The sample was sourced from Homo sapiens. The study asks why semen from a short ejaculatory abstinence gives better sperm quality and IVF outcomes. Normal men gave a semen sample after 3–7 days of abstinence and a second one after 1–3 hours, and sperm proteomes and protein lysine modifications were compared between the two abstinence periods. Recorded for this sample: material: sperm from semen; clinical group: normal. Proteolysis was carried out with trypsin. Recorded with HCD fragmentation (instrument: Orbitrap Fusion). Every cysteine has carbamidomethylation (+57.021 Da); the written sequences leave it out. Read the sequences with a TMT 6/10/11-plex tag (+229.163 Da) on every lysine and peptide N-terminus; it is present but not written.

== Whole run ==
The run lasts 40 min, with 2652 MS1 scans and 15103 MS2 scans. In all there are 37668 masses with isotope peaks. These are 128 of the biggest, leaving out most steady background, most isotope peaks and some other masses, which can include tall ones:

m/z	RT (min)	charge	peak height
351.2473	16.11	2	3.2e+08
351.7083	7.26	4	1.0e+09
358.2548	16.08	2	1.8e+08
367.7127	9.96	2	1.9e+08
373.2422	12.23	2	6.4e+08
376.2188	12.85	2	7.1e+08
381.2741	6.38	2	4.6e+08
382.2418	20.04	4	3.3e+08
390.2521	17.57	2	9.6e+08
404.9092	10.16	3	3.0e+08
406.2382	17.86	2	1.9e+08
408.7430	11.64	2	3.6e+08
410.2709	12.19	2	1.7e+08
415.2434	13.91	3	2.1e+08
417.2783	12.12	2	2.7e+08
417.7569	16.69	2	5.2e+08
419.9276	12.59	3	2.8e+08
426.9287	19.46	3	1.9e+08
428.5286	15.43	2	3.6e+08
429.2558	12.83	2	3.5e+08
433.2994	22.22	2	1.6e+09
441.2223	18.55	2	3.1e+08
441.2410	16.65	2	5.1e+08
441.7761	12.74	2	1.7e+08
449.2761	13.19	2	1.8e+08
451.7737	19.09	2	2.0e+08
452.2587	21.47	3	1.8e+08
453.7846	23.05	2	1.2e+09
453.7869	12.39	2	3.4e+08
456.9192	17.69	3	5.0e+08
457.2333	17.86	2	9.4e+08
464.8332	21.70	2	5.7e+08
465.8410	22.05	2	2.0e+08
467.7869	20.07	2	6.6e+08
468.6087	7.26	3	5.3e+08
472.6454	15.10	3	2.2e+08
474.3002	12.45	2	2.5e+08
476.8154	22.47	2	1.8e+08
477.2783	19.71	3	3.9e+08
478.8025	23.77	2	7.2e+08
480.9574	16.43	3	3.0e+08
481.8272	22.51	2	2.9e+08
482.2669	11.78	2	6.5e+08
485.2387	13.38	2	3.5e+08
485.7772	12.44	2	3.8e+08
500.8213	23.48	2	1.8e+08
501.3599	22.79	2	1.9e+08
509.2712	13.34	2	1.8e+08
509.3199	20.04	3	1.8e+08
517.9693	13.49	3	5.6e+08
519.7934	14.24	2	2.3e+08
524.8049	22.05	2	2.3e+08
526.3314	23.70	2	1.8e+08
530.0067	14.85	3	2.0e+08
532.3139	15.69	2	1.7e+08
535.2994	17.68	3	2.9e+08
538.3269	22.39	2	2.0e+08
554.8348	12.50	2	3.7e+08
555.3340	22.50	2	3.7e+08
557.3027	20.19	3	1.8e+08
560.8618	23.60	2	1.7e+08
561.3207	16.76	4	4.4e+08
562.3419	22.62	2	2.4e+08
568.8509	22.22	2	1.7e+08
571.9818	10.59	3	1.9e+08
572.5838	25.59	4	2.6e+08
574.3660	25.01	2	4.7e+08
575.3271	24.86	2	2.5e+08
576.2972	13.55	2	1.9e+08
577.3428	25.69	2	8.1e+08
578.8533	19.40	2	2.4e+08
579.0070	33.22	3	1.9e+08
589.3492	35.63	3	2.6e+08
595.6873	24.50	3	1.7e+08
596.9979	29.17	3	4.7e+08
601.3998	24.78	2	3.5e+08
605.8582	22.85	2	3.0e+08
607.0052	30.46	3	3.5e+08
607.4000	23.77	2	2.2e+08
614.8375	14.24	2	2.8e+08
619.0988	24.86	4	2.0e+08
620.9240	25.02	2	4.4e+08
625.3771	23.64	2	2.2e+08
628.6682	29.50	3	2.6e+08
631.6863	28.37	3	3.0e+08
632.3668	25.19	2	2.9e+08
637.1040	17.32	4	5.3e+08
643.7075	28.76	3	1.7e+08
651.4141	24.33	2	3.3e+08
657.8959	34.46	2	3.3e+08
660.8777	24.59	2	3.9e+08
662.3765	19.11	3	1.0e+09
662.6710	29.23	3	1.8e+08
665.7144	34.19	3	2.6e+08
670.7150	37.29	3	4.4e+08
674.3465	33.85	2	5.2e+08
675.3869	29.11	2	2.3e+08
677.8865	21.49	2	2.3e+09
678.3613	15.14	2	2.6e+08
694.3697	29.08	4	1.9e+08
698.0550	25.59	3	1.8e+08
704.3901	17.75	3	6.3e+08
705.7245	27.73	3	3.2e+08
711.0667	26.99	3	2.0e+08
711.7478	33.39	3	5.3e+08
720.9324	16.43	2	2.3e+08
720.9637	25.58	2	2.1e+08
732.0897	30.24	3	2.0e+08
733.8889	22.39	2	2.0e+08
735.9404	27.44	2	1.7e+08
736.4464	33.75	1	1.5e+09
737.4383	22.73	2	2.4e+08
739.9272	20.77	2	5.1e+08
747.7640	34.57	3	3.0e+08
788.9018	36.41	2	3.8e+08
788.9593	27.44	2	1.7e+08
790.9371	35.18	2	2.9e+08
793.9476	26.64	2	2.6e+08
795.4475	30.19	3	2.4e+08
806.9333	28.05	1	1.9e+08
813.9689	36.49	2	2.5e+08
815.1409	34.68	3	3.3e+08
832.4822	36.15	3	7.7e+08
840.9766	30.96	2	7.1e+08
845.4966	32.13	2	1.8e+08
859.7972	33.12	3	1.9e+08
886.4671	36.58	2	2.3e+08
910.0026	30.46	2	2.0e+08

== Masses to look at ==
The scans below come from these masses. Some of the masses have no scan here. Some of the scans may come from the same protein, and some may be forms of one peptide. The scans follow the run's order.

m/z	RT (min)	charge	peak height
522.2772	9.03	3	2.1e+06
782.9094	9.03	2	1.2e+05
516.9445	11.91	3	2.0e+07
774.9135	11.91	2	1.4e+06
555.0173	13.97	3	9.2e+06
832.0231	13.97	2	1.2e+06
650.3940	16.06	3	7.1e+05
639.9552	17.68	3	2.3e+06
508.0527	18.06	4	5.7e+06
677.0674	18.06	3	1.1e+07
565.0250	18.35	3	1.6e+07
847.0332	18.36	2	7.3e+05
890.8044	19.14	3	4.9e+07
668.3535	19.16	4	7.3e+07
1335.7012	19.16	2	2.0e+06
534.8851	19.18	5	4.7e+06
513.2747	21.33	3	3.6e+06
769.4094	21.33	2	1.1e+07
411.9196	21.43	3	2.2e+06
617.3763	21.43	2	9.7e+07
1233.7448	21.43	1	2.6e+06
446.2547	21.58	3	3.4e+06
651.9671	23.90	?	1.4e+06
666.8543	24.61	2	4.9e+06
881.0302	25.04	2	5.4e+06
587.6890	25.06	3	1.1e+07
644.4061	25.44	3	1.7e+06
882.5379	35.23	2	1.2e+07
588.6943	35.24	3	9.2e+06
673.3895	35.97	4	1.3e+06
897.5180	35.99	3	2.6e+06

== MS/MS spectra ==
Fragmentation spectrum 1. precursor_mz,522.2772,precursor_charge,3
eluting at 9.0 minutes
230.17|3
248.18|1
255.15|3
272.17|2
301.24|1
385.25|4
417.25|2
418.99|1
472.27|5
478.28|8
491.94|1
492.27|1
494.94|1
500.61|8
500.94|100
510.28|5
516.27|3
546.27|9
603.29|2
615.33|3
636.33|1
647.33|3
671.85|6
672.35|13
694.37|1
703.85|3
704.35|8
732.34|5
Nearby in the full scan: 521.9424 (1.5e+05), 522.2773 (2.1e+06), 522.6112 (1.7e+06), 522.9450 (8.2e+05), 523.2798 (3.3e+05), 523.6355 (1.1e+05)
Identified fragments:
* 272.17 = y(2) +PR
* 417.25 = y(5)^2 +M[Oxidation]GK
* 510.28 = y(7)^2 +GE
* 546.27 = b(4)
* 603.29 = b(5) +G
* 732.34 = b(6) +E
* 647.33 = b(9)^2 +M[Oxidation]GK
* 255.15 = y(2)-NH3
* 385.25 = y(5)-CH4SO^2
* 478.28 = y(7)-CH4SO^2
* 500.94 = precursor-CH4SO^3
* 516.27 = precursor-H2O^3
* 230.17 = cleaved tag
Possible identities:
* GSGDGEM[Oxidation]GKPR | highly likely
Protein: GDP-mannose 4,6 dehydratase (GMDS, O60547)

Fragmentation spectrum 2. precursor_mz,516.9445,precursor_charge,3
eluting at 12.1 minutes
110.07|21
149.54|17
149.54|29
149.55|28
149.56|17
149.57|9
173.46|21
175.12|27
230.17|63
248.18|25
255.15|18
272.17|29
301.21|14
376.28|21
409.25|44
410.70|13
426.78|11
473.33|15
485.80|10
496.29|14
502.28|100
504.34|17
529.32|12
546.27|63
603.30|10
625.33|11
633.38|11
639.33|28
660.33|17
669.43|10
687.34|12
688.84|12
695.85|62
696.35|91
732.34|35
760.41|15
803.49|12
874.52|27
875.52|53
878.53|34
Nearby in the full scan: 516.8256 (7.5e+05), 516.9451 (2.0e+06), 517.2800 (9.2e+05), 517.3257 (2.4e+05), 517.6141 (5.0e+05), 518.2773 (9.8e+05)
Relative to scan 1, this peptide measures about 16.00 Da lighter. Recurring here: that scan's b(4), b(5), b(6) and y(2). Shifted by that mass, divided by the ion's charge: scan 1's b(9)^2 to 639.33, y(5)^2 to 409.25, y(7)^2 to 502.28.
Identified fragments:
* 175.12 = y(1) +R
* 272.17 = y(2) +P
* 409.25 = y(5)^2 +MGK
* 502.28 = y(7)^2 +GE
* 546.27 = b(4)
* 603.30 = b(5) +G
* 732.34 = b(6) +E
* 639.33 = b(9)^2 +MGK
* 255.15 = y(2)-NH3
* 669.43 = y(4)-NH3
* 230.17 = cleaved tag
Possible identities:
* GSGDGEMGKPR | almost certain
Protein: GDP-mannose 4,6 dehydratase (GMDS, O60547)

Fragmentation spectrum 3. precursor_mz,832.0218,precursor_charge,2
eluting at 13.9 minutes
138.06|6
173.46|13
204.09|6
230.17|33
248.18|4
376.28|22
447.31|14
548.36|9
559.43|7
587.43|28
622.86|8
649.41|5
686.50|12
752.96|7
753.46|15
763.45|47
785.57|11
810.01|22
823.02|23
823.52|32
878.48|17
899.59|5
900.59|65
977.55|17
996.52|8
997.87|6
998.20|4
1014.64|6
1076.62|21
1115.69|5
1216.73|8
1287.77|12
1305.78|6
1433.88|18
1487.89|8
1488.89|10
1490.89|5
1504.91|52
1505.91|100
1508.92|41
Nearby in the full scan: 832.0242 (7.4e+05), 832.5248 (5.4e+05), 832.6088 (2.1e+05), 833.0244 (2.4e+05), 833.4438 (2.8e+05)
Identified fragments:
* 376.28 = y(1) +K
* 447.31 = y(2) +A
* 548.36 = y(3) +T
* 649.41 = y(4) +T
* 763.45 = y(5) +N
* 878.48 = y(6) +D
* 977.55 = y(7) +V
* 1076.62 = y(8) +V
* 587.43 = b(1) +K
* 686.50 = b(2) +V
* 785.57 = b(3) +V
* 900.59 = b(4) +D
* 1014.64 = b(5) +N
* 1115.69 = b(6) +T
* 1216.73 = b(7) +T
* 1287.77 = b(8) +A
* 559.43 = a(1)
* 823.02 = precursor-H2O^2
* 823.52 = precursor-NH3^2
* 230.17 = cleaved tag
Possible identities:
* KVVDNTTAK | almost certain
Protein: Ras-related protein Rab-1B (RAB1B, Q9H0U4) (or a close relative)

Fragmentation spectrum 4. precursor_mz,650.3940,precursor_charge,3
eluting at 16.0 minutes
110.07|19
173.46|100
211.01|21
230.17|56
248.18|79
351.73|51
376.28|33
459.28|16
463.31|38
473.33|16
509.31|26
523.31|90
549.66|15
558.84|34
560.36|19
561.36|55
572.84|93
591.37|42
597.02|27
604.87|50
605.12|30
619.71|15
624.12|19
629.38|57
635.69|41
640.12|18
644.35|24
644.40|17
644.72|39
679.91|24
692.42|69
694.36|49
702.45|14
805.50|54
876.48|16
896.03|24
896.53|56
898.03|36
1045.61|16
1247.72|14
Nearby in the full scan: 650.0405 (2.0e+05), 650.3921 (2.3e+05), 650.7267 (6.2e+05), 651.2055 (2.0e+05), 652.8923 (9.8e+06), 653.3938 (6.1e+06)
Identified fragments:
* 376.28 = y(1) +K
* 463.31 = y(2) +S
* 591.37 = y(3) +Q
* 692.42 = y(4) +T
* 805.50 = y(5) +L
* 1247.72 = y(9)
* 702.45 = b(2) +KD
* 351.73 = b(2)^2
* 459.28 = b(4)^2 +QS
* 1045.61 = b(5) +Q
* 523.31 = b(5)^2
* 572.84 = b(6)^2 +V
* 629.38 = b(7)^2 +L
* 679.91 = b(8)^2 +T
* 644.40 = precursor-H2O^3
* 644.72 = precursor-NH3^3
* 230.17 = cleaved tag
Possible identities:
* KDQSQVLTQSK | almost certain
Protein: AP-4 complex subunit epsilon-1 (AP4E1, Q9UPM8)

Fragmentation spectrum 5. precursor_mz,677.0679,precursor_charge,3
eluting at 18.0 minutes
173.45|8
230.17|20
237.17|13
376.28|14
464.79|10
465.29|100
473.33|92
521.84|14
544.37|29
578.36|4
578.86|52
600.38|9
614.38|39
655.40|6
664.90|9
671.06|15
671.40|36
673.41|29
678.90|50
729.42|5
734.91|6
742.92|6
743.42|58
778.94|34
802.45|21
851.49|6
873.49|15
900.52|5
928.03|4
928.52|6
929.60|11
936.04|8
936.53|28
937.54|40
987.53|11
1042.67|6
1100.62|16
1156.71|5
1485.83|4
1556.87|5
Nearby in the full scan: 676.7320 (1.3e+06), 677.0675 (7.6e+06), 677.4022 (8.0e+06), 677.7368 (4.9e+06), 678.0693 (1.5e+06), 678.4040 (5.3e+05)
Identified fragments:
* 376.28 = y(1) +K
* 473.33 = y(2) +P
* 237.17 = y(2)^2
* 544.37 = y(3) +A
* 673.41 = y(4) +E
* 802.45 = y(5) +E
* 873.49 = y(6) +A
* 987.53 = y(7) +N
* 1100.62 = y(8) +I
* 465.29 = b(5)^2
* 1042.67 = b(6) +I
* 521.84 = b(6)^2
* 1156.71 = b(7) +N
* 578.86 = b(7)^2
* 614.38 = b(8)^2 +A
* 678.90 = b(9)^2 +E
* 1485.83 = b(10) +E
* 743.42 = b(10)^2
* 1556.87 = b(11) +A
* 778.94 = b(11)^2
* 655.40 = y(4)-H2O
* 734.91 = b(10)-NH3^2
* 671.06 = precursor-H2O^3
* 671.40 = precursor-NH3^3
* 230.17 = cleaved tag
Possible identities:
* VKGADINAEEAPK | almost certain
Protein: Calcium/calmodulin-dependent protein kinase type IV (CAMK4, Q16566)

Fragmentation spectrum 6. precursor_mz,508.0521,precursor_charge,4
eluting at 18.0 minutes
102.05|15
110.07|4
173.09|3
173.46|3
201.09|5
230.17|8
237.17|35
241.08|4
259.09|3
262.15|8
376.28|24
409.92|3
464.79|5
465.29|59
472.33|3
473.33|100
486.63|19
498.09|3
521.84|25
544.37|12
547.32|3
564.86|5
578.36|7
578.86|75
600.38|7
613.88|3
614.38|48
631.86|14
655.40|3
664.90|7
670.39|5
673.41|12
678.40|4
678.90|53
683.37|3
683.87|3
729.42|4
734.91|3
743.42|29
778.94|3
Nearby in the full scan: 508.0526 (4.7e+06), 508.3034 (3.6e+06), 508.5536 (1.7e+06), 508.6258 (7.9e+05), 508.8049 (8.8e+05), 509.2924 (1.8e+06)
The same neutral mass as scan 5, in a different charge state and at about the same time. Shared peaks include that scan's b(9)^2, b(10)^2, b(11)^2, y(1), y(2), y(2)^2, y(3) and y(4).
Identified fragments:
* 376.28 = y(1) +K
* 473.33 = y(2) +P
* 237.17 = y(2)^2
* 544.37 = y(3) +A
* 673.41 = y(4) +E
* 465.29 = b(5)^2
* 521.84 = b(6)^2 +I
* 578.86 = b(7)^2 +N
* 614.38 = b(8)^2 +A
* 678.90 = b(9)^2 +E
* 743.42 = b(10)^2 +E
* 778.94 = b(11)^2 +A
* 655.40 = y(4)-H2O
* 670.39 = b(9)-NH3^2
* 734.91 = b(10)-NH3^2
* 173.09 = int AE-CO
* 201.09 = int AE
* 241.08 = int EE-H2O
* 259.09 = int EE
* 102.05 = E immonium
* 230.17 = cleaved tag
Possible identities:
* VKGADINAEEAPK | almost certain
Protein: Calcium/calmodulin-dependent protein kinase type IV (CAMK4, Q16566)

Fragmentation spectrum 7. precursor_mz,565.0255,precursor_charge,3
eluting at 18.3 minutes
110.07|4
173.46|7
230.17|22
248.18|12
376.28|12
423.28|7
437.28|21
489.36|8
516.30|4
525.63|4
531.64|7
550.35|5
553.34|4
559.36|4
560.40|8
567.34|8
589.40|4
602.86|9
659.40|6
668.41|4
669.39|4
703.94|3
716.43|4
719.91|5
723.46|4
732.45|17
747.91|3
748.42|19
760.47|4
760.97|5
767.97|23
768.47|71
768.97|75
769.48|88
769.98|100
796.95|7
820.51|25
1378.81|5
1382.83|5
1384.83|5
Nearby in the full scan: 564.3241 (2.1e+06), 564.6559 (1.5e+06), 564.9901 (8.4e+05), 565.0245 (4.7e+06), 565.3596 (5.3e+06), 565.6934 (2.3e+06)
Identified fragments:
* 376.28 = y(1) +K
* 489.36 = y(2) +L
* 560.40 = y(3) +A
* 723.46 = y(4) +Y
* 820.51 = y(5) +P
* 589.40 = y(6)^2 +K
* 703.94 = y(8)^2 +TQ
* 516.30 = b(3) +GTQ
* 437.28 = b(4)^2 +K
* 567.34 = b(6)^2 +PY
* 602.86 = b(7)^2 +A
* 659.40 = b(8)^2 +L
* 559.36 = precursor-NH3^3
* 230.17 = cleaved tag
Possible identities:
* GTQKPYALK | almost certain
Protein: Calcium/calmodulin-dependent protein kinase type IV (CAMK4, Q16566)

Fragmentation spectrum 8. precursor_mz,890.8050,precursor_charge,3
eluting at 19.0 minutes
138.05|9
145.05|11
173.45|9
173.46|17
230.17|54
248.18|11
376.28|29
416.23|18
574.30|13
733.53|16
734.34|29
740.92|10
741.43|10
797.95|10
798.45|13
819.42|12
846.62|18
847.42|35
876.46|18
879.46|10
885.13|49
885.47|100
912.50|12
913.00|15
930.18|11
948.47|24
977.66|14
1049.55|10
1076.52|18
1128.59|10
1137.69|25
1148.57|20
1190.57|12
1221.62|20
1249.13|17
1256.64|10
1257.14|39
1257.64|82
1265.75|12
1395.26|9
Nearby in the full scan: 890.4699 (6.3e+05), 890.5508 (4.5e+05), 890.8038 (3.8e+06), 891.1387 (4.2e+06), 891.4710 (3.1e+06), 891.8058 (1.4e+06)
Identified fragments:
* 376.28 = y(1) +K
* 733.53 = y(2) +K
* 846.62 = y(3) +L
* 977.66 = y(4) +M
* 1137.69 = y(5) +C
* 1265.75 = y(6) +Q
* 740.92 = y(8)^2 +SQ
* 797.95 = y(9)^2 +N
* 912.50 = y(11)^2 +TQ
* 416.23 = b(2) +GE
* 574.30 = b(4) +GT
* 734.34 = b(5) +C
* 847.42 = b(6) +I
* 948.47 = b(7) +T
* 1076.52 = b(8) +Q
* 1190.57 = b(9) +N
* 819.42 = a(6)
* 885.13 = precursor-NH3^3
* 230.17 = cleaved tag
* 741.43 = y(8)^2 isotope
* 798.45 = y(9)^2 isotope
* 885.47 = precursor-NH3^3 isotope
* 913.00 = y(11)^2 isotope
Possible identities:
* GEGTCITQNSQQCMLKK | almost certain
Protein: Acrosomal protein SP-10 (ACRV1, P26436)

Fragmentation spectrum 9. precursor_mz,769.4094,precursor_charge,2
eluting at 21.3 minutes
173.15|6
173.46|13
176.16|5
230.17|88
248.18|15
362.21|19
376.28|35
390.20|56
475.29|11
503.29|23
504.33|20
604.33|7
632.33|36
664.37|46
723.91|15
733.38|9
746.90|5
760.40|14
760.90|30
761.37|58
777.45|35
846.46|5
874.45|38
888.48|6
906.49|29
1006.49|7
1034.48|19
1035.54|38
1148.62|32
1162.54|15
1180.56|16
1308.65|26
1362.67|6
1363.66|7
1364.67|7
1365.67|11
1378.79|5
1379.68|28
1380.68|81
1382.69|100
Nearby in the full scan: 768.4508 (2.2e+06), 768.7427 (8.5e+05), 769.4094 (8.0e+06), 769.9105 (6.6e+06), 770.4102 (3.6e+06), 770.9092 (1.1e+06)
Identified fragments:
* 376.28 = y(1) +K
* 504.33 = y(2) +Q
* 664.37 = y(3) +C
* 777.45 = y(4) +L
* 906.49 = y(5) +E
* 1035.54 = y(6) +E
* 1148.62 = y(7) +I
* 390.20 = b(1) +C
* 503.29 = b(2) +I
* 632.33 = b(3) +E
* 761.37 = b(4) +E
* 874.45 = b(5) +L
* 1034.48 = b(6) +C
* 1162.54 = b(7) +Q
* 888.48 = y(5)-H2O
* 362.21 = a(1)
* 475.29 = a(2)
* 604.33 = a(3)
* 733.38 = a(4)
* 846.46 = a(5)
* 1006.49 = a(6)
* 760.40 = precursor-H2O^2
* 760.90 = precursor-NH3^2
* 230.17 = cleaved tag
Possible identities:
* CIEELCQK | almost certain
Protein: Microtubule nucleation factor SSNA1 (SSNA1, O43805)

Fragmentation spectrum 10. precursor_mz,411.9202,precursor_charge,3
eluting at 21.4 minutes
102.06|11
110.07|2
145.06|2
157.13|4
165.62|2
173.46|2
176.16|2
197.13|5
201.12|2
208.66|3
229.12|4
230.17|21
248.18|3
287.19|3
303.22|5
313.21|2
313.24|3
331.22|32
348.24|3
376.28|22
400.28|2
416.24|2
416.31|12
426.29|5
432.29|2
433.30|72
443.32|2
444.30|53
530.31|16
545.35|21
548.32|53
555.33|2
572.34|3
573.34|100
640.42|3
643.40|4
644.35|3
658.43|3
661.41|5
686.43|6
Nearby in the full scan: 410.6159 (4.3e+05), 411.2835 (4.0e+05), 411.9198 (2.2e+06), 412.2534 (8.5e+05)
Identified fragments:
* 376.28 = y(1) +K
* 433.30 = y(2) +G
* 548.32 = y(3) +D
* 661.41 = y(4) +L
* 331.22 = b(1) +T
* 444.30 = b(2) +I
* 573.34 = b(3) +E
* 686.43 = b(4) +L
* 530.31 = y(3)-H2O
* 643.40 = y(4)-H2O
* 426.29 = b(2)-H2O
* 555.33 = b(3)-H2O
* 303.22 = a(1)
* 416.31 = a(2)
* 545.35 = a(3)
* 658.43 = a(4)
* 201.12 = int LD-CO
* 229.12 = int LD
* 102.06 = E immonium
* 230.17 = cleaved tag
Possible identities:
* TIELDGK | almost certain
Protein: Ras-related protein Rab-1B (RAB1B, Q9H0U4) (or a close relative)

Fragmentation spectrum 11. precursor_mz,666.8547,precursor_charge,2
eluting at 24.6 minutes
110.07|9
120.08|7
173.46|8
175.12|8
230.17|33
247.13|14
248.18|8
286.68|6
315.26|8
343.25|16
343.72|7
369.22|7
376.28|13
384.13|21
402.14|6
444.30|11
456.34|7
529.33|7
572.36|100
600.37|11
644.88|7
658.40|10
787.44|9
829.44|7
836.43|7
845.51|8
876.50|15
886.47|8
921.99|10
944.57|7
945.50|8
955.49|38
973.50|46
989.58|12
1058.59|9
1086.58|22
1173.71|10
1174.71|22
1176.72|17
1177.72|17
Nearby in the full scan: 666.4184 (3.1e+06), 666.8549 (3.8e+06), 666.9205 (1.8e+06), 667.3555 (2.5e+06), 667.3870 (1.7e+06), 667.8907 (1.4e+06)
Identified fragments:
* 247.13 = y(2) +ID
* 444.30 = b(2) +TI
* 572.36 = b(3) +Q
* 829.44 = b(5) +PC
* 886.47 = b(6) +G
* 973.50 = b(7) +S
* 1086.58 = b(8) +I
* 955.49 = b(7)-H2O
* 945.50 = a(7)
* 1058.59 = a(8)
* 402.14 = int PCGS
* 230.17 = cleaved tag
Possible identities:
* TIQPCGSIID | highly likely
Protein: Beta-defensin 106 (DEFB106A, Q8N104)

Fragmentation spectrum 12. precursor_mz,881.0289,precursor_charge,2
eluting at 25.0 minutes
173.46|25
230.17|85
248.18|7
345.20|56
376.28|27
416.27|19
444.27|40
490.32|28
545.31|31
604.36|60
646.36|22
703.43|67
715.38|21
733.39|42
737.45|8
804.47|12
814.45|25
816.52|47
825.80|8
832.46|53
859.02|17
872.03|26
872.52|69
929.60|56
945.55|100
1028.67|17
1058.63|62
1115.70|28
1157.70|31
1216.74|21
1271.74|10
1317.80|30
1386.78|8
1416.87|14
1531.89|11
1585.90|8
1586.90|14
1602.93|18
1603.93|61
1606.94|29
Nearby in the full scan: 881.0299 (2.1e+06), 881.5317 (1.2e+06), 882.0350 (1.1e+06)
Identified fragments:
* 376.28 = y(1) +K
* 490.32 = y(2) +N
* 604.36 = y(3) +N
* 703.43 = y(4) +V
* 816.52 = y(5) +I
* 929.60 = y(6) +L
* 1028.67 = y(7) +V
* 1115.70 = y(8) +S
* 1216.74 = y(9) +T
* 1317.80 = y(10) +T
* 1416.87 = y(11) +V
* 345.20 = b(1) +D
* 444.27 = b(2) +V
* 545.31 = b(3) +T
* 646.36 = b(4) +T
* 733.39 = b(5) +S
* 832.46 = b(6) +V
* 945.55 = b(7) +L
* 1058.63 = b(8) +I
* 1157.70 = b(9) +V
* 1271.74 = b(10) +N
* 715.38 = b(5)-H2O
* 814.45 = b(6)-H2O
* 416.27 = a(2)
* 804.47 = a(6)
* 872.03 = precursor-H2O^2
* 872.52 = precursor-NH3^2
* 230.17 = cleaved tag
Possible identities:
* DVTTSVLIVNNK | almost certain
Protein: Glycine N-methyltransferase (GNMT, Q14749)

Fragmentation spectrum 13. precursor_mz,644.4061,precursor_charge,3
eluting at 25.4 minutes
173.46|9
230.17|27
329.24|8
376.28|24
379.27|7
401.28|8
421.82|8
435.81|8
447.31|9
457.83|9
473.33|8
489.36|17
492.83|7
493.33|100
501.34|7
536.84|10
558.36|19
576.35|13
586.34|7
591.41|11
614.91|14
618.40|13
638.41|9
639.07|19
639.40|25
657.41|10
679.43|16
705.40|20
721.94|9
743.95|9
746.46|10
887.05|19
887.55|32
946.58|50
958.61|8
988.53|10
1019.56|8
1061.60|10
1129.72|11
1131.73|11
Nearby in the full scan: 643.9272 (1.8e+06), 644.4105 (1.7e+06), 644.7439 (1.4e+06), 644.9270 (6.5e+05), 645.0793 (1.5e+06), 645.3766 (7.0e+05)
Identified fragments:
* 376.28 = y(1) +K
* 489.36 = y(2) +L
* 618.40 = y(3) +E
* 746.46 = y(4) +Q
* 946.58 = y(6) +SL
* 1061.60 = y(7) +N[Deamidated]
* 379.27 = b(3)^2 +KLG
* 435.81 = b(4)^2 +I
* 493.33 = b(5)^2 +N[Deamidated]
* 536.84 = b(6)^2 +S
* 657.41 = b(8)^2 +LQ
* 721.94 = b(9)^2 +E
* 638.41 = precursor-H2O^3
* 230.17 = cleaved tag
Possible identities:
* KLGIN[Deamidated]SLQELK | highly likely
Protein: Isoform 2 of Tumor protein D52 (TPD52, P55327-2) (or a close relative)

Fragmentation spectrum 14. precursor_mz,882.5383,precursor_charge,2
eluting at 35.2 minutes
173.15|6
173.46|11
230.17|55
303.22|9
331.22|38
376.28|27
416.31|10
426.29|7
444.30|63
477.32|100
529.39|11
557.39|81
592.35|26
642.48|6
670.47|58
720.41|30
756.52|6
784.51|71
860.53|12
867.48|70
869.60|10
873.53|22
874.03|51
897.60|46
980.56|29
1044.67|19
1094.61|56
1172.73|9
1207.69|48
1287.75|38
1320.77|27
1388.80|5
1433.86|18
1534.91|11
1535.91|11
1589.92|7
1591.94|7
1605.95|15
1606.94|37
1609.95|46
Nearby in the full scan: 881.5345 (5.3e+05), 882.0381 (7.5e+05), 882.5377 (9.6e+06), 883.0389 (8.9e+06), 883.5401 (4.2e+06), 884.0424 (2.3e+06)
Identified fragments:
* 376.28 = y(1) +K
* 477.32 = y(2) +T
* 592.35 = y(3) +D
* 720.41 = y(4) +Q
* 867.48 = y(5) +F
* 980.56 = y(6) +I
* 1094.61 = y(7) +N
* 1207.69 = y(8) +L
* 1320.77 = y(9) +L
* 1433.86 = y(10) +L
* 331.22 = b(1) +T
* 444.30 = b(2) +L
* 557.39 = b(3) +L
* 670.47 = b(4) +L
* 784.51 = b(5) +N
* 897.60 = b(6) +I
* 1044.67 = b(7) +F
* 1172.73 = b(8) +Q
* 1287.75 = b(9) +D
* 1388.80 = b(10) +T
* 426.29 = b(2)-H2O
* 303.22 = a(1)
* 416.31 = a(2)
* 529.39 = a(3)
* 642.48 = a(4)
* 756.52 = a(5)
* 869.60 = a(6)
* 873.53 = precursor-H2O^2
* 874.03 = precursor-NH3^2
* 230.17 = cleaved tag
Possible identities:
* TLLLNIFQDTK | almost certain
Protein: ERO1-like protein beta (ERO1B, Q86YB8)

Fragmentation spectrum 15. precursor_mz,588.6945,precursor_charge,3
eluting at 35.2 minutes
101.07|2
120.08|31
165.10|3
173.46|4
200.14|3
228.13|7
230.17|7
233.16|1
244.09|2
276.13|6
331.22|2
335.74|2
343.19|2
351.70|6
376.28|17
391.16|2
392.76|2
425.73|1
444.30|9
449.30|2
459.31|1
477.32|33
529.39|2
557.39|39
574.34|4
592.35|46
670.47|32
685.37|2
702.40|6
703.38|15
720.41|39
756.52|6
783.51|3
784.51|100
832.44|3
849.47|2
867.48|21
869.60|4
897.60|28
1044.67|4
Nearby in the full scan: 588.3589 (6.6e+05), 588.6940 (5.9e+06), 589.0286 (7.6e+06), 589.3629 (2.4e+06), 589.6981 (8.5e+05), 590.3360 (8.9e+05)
The same neutral mass as scan 14, in a different charge state and at about the same time. The peaks in common include scan 14's b(5), b(6), b(7), y(1), y(2), y(3), y(4) and y(5).
Identified fragments:
* 376.28 = y(1) +K
* 477.32 = y(2) +T
* 592.35 = y(3) +D
* 720.41 = y(4) +Q
* 867.48 = y(5) +F
* 331.22 = b(1) +T
* 444.30 = b(2) +L
* 557.39 = b(3) +L
* 670.47 = b(4) +L
* 784.51 = b(5) +N
* 897.60 = b(6) +I
* 1044.67 = b(7) +F
* 459.31 = y(2)-H2O
* 574.34 = y(3)-H2O
* 702.40 = y(4)-H2O
* 703.38 = y(4)-NH3
* 351.70 = y(4)-H2O^2
* 849.47 = y(5)-H2O
* 425.73 = y(5)-NH3^2
* 529.39 = a(3)
* 756.52 = a(5)
* 869.60 = a(6)
* 200.14 = int LN-CO
* 228.13 = int LN
* 244.09 = int QD
* 276.13 = int FQ
* 391.16 = int FQD
* 101.07 = Q immonium
* 120.08 = F immonium
* 230.17 = cleaved tag
Possible identities:
* TLLLNIFQDTK | almost certain
Protein: ERO1-like protein beta (ERO1B, Q86YB8)

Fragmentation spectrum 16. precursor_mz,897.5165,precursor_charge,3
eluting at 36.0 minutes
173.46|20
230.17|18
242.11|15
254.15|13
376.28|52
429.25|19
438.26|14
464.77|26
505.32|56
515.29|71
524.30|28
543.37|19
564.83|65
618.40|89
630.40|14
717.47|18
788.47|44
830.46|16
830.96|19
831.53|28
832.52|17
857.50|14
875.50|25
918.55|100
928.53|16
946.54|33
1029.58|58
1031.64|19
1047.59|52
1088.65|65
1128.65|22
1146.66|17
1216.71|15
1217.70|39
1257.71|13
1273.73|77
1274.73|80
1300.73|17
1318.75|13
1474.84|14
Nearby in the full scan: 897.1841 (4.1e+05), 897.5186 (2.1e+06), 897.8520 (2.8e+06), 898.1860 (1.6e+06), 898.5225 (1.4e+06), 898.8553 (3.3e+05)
Identified fragments:
* 376.28 = y(1) +K
* 505.32 = y(2) +E
* 618.40 = y(3) +I
* 717.47 = y(4) +V
* 918.55 = y(6) +SN
* 1031.64 = y(7) +I
* 1088.65 = y(8) +G
* 1216.71 = y(9) +Q
* 1273.73 = y(10) +G
* 543.37 = b(3) +SIL
* 630.40 = b(4) +S
* 788.47 = b(6) +SA
* 875.50 = b(7) +S
* 946.54 = b(8) +A
* 1047.59 = b(9) +T
* 1146.66 = b(10) +V
* 1217.70 = b(11) +A
* 1318.75 = b(12) +T
* 1474.84 = b(14) +VG
* 857.50 = b(7)-H2O
* 928.53 = b(8)-H2O
* 1029.58 = b(9)-H2O
* 1128.65 = b(10)-H2O
* 1300.73 = b(12)-H2O
* 230.17 = cleaved tag
* 1274.73 = y(10) isotope
Possible identities:
* SILSSASATVATVGQGISNVIEK | almost certain
Protein: Protein FAM114A2 (FAM114A2, Q9NRY5)

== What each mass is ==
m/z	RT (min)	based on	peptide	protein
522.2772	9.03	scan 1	GSGDGEM[Oxidation]GKPR	GMDS
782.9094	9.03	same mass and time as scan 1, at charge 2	GSGDGEM[Oxidation]GKPR	GMDS
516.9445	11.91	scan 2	GSGDGEMGKPR	GMDS
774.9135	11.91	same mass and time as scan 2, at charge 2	GSGDGEMGKPR	GMDS
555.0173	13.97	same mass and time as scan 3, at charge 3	KVVDNTTAK	RAB1B (or a close relative)
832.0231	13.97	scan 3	KVVDNTTAK	RAB1B (or a close relative)
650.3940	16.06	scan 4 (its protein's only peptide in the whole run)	KDQSQVLTQSK	AP4E1 (rests on one peptide)
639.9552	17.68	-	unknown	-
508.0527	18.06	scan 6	VKGADINAEEAPK	CAMK4
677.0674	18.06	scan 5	VKGADINAEEAPK	CAMK4
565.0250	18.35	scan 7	GTQKPYALK	CAMK4
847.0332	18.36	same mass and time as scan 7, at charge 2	GTQKPYALK	CAMK4
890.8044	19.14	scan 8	GEGTCITQNSQQCMLKK	ACRV1
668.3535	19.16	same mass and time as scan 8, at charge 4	GEGTCITQNSQQCMLKK	ACRV1
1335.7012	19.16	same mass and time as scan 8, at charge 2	GEGTCITQNSQQCMLKK	ACRV1
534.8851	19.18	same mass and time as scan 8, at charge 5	GEGTCITQNSQQCMLKK	ACRV1
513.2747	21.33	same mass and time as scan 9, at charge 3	CIEELCQK	SSNA1
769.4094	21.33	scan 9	CIEELCQK	SSNA1
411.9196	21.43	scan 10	TIELDGK	RAB1B (or a close relative)
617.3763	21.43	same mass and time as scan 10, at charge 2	TIELDGK	RAB1B (or a close relative)
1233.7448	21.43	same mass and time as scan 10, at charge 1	TIELDGK	RAB1B (or a close relative)
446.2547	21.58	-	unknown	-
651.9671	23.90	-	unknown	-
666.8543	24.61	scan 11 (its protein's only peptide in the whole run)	TIQPCGSIID	DEFB106A (rests on one peptide)
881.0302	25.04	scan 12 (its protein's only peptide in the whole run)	DVTTSVLIVNNK	GNMT (rests on one peptide)
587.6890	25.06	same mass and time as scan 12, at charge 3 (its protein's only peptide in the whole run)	DVTTSVLIVNNK	GNMT (rests on one peptide)
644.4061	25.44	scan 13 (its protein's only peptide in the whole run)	KLGIN[Deamidated]SLQELK	TPD52 (or a close relative) (rests on one peptide)
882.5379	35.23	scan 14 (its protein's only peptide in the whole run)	TLLLNIFQDTK	ERO1B (rests on one peptide)
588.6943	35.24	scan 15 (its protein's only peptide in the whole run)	TLLLNIFQDTK	ERO1B (rests on one peptide)
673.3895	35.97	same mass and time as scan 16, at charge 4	SILSSASATVATVGQGISNVIEK	FAM114A2
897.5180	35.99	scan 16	SILSSASATVATVGQGISNVIEK	FAM114A2

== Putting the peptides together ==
- Scans 3 and 10: 2 peptides of Ras-related protein Rab-1B (RAB1B, Q9H0U4). These scans cover residues 49-55 and 129-137 of its 201 residues. Each could also come from a close relative.
- Scans 5, 6 and 7: 2 peptides of Calcium/calmodulin-dependent protein kinase type IV (CAMK4, Q16566). These scans cover residues 67-75 and 403-415 of its 473 residues.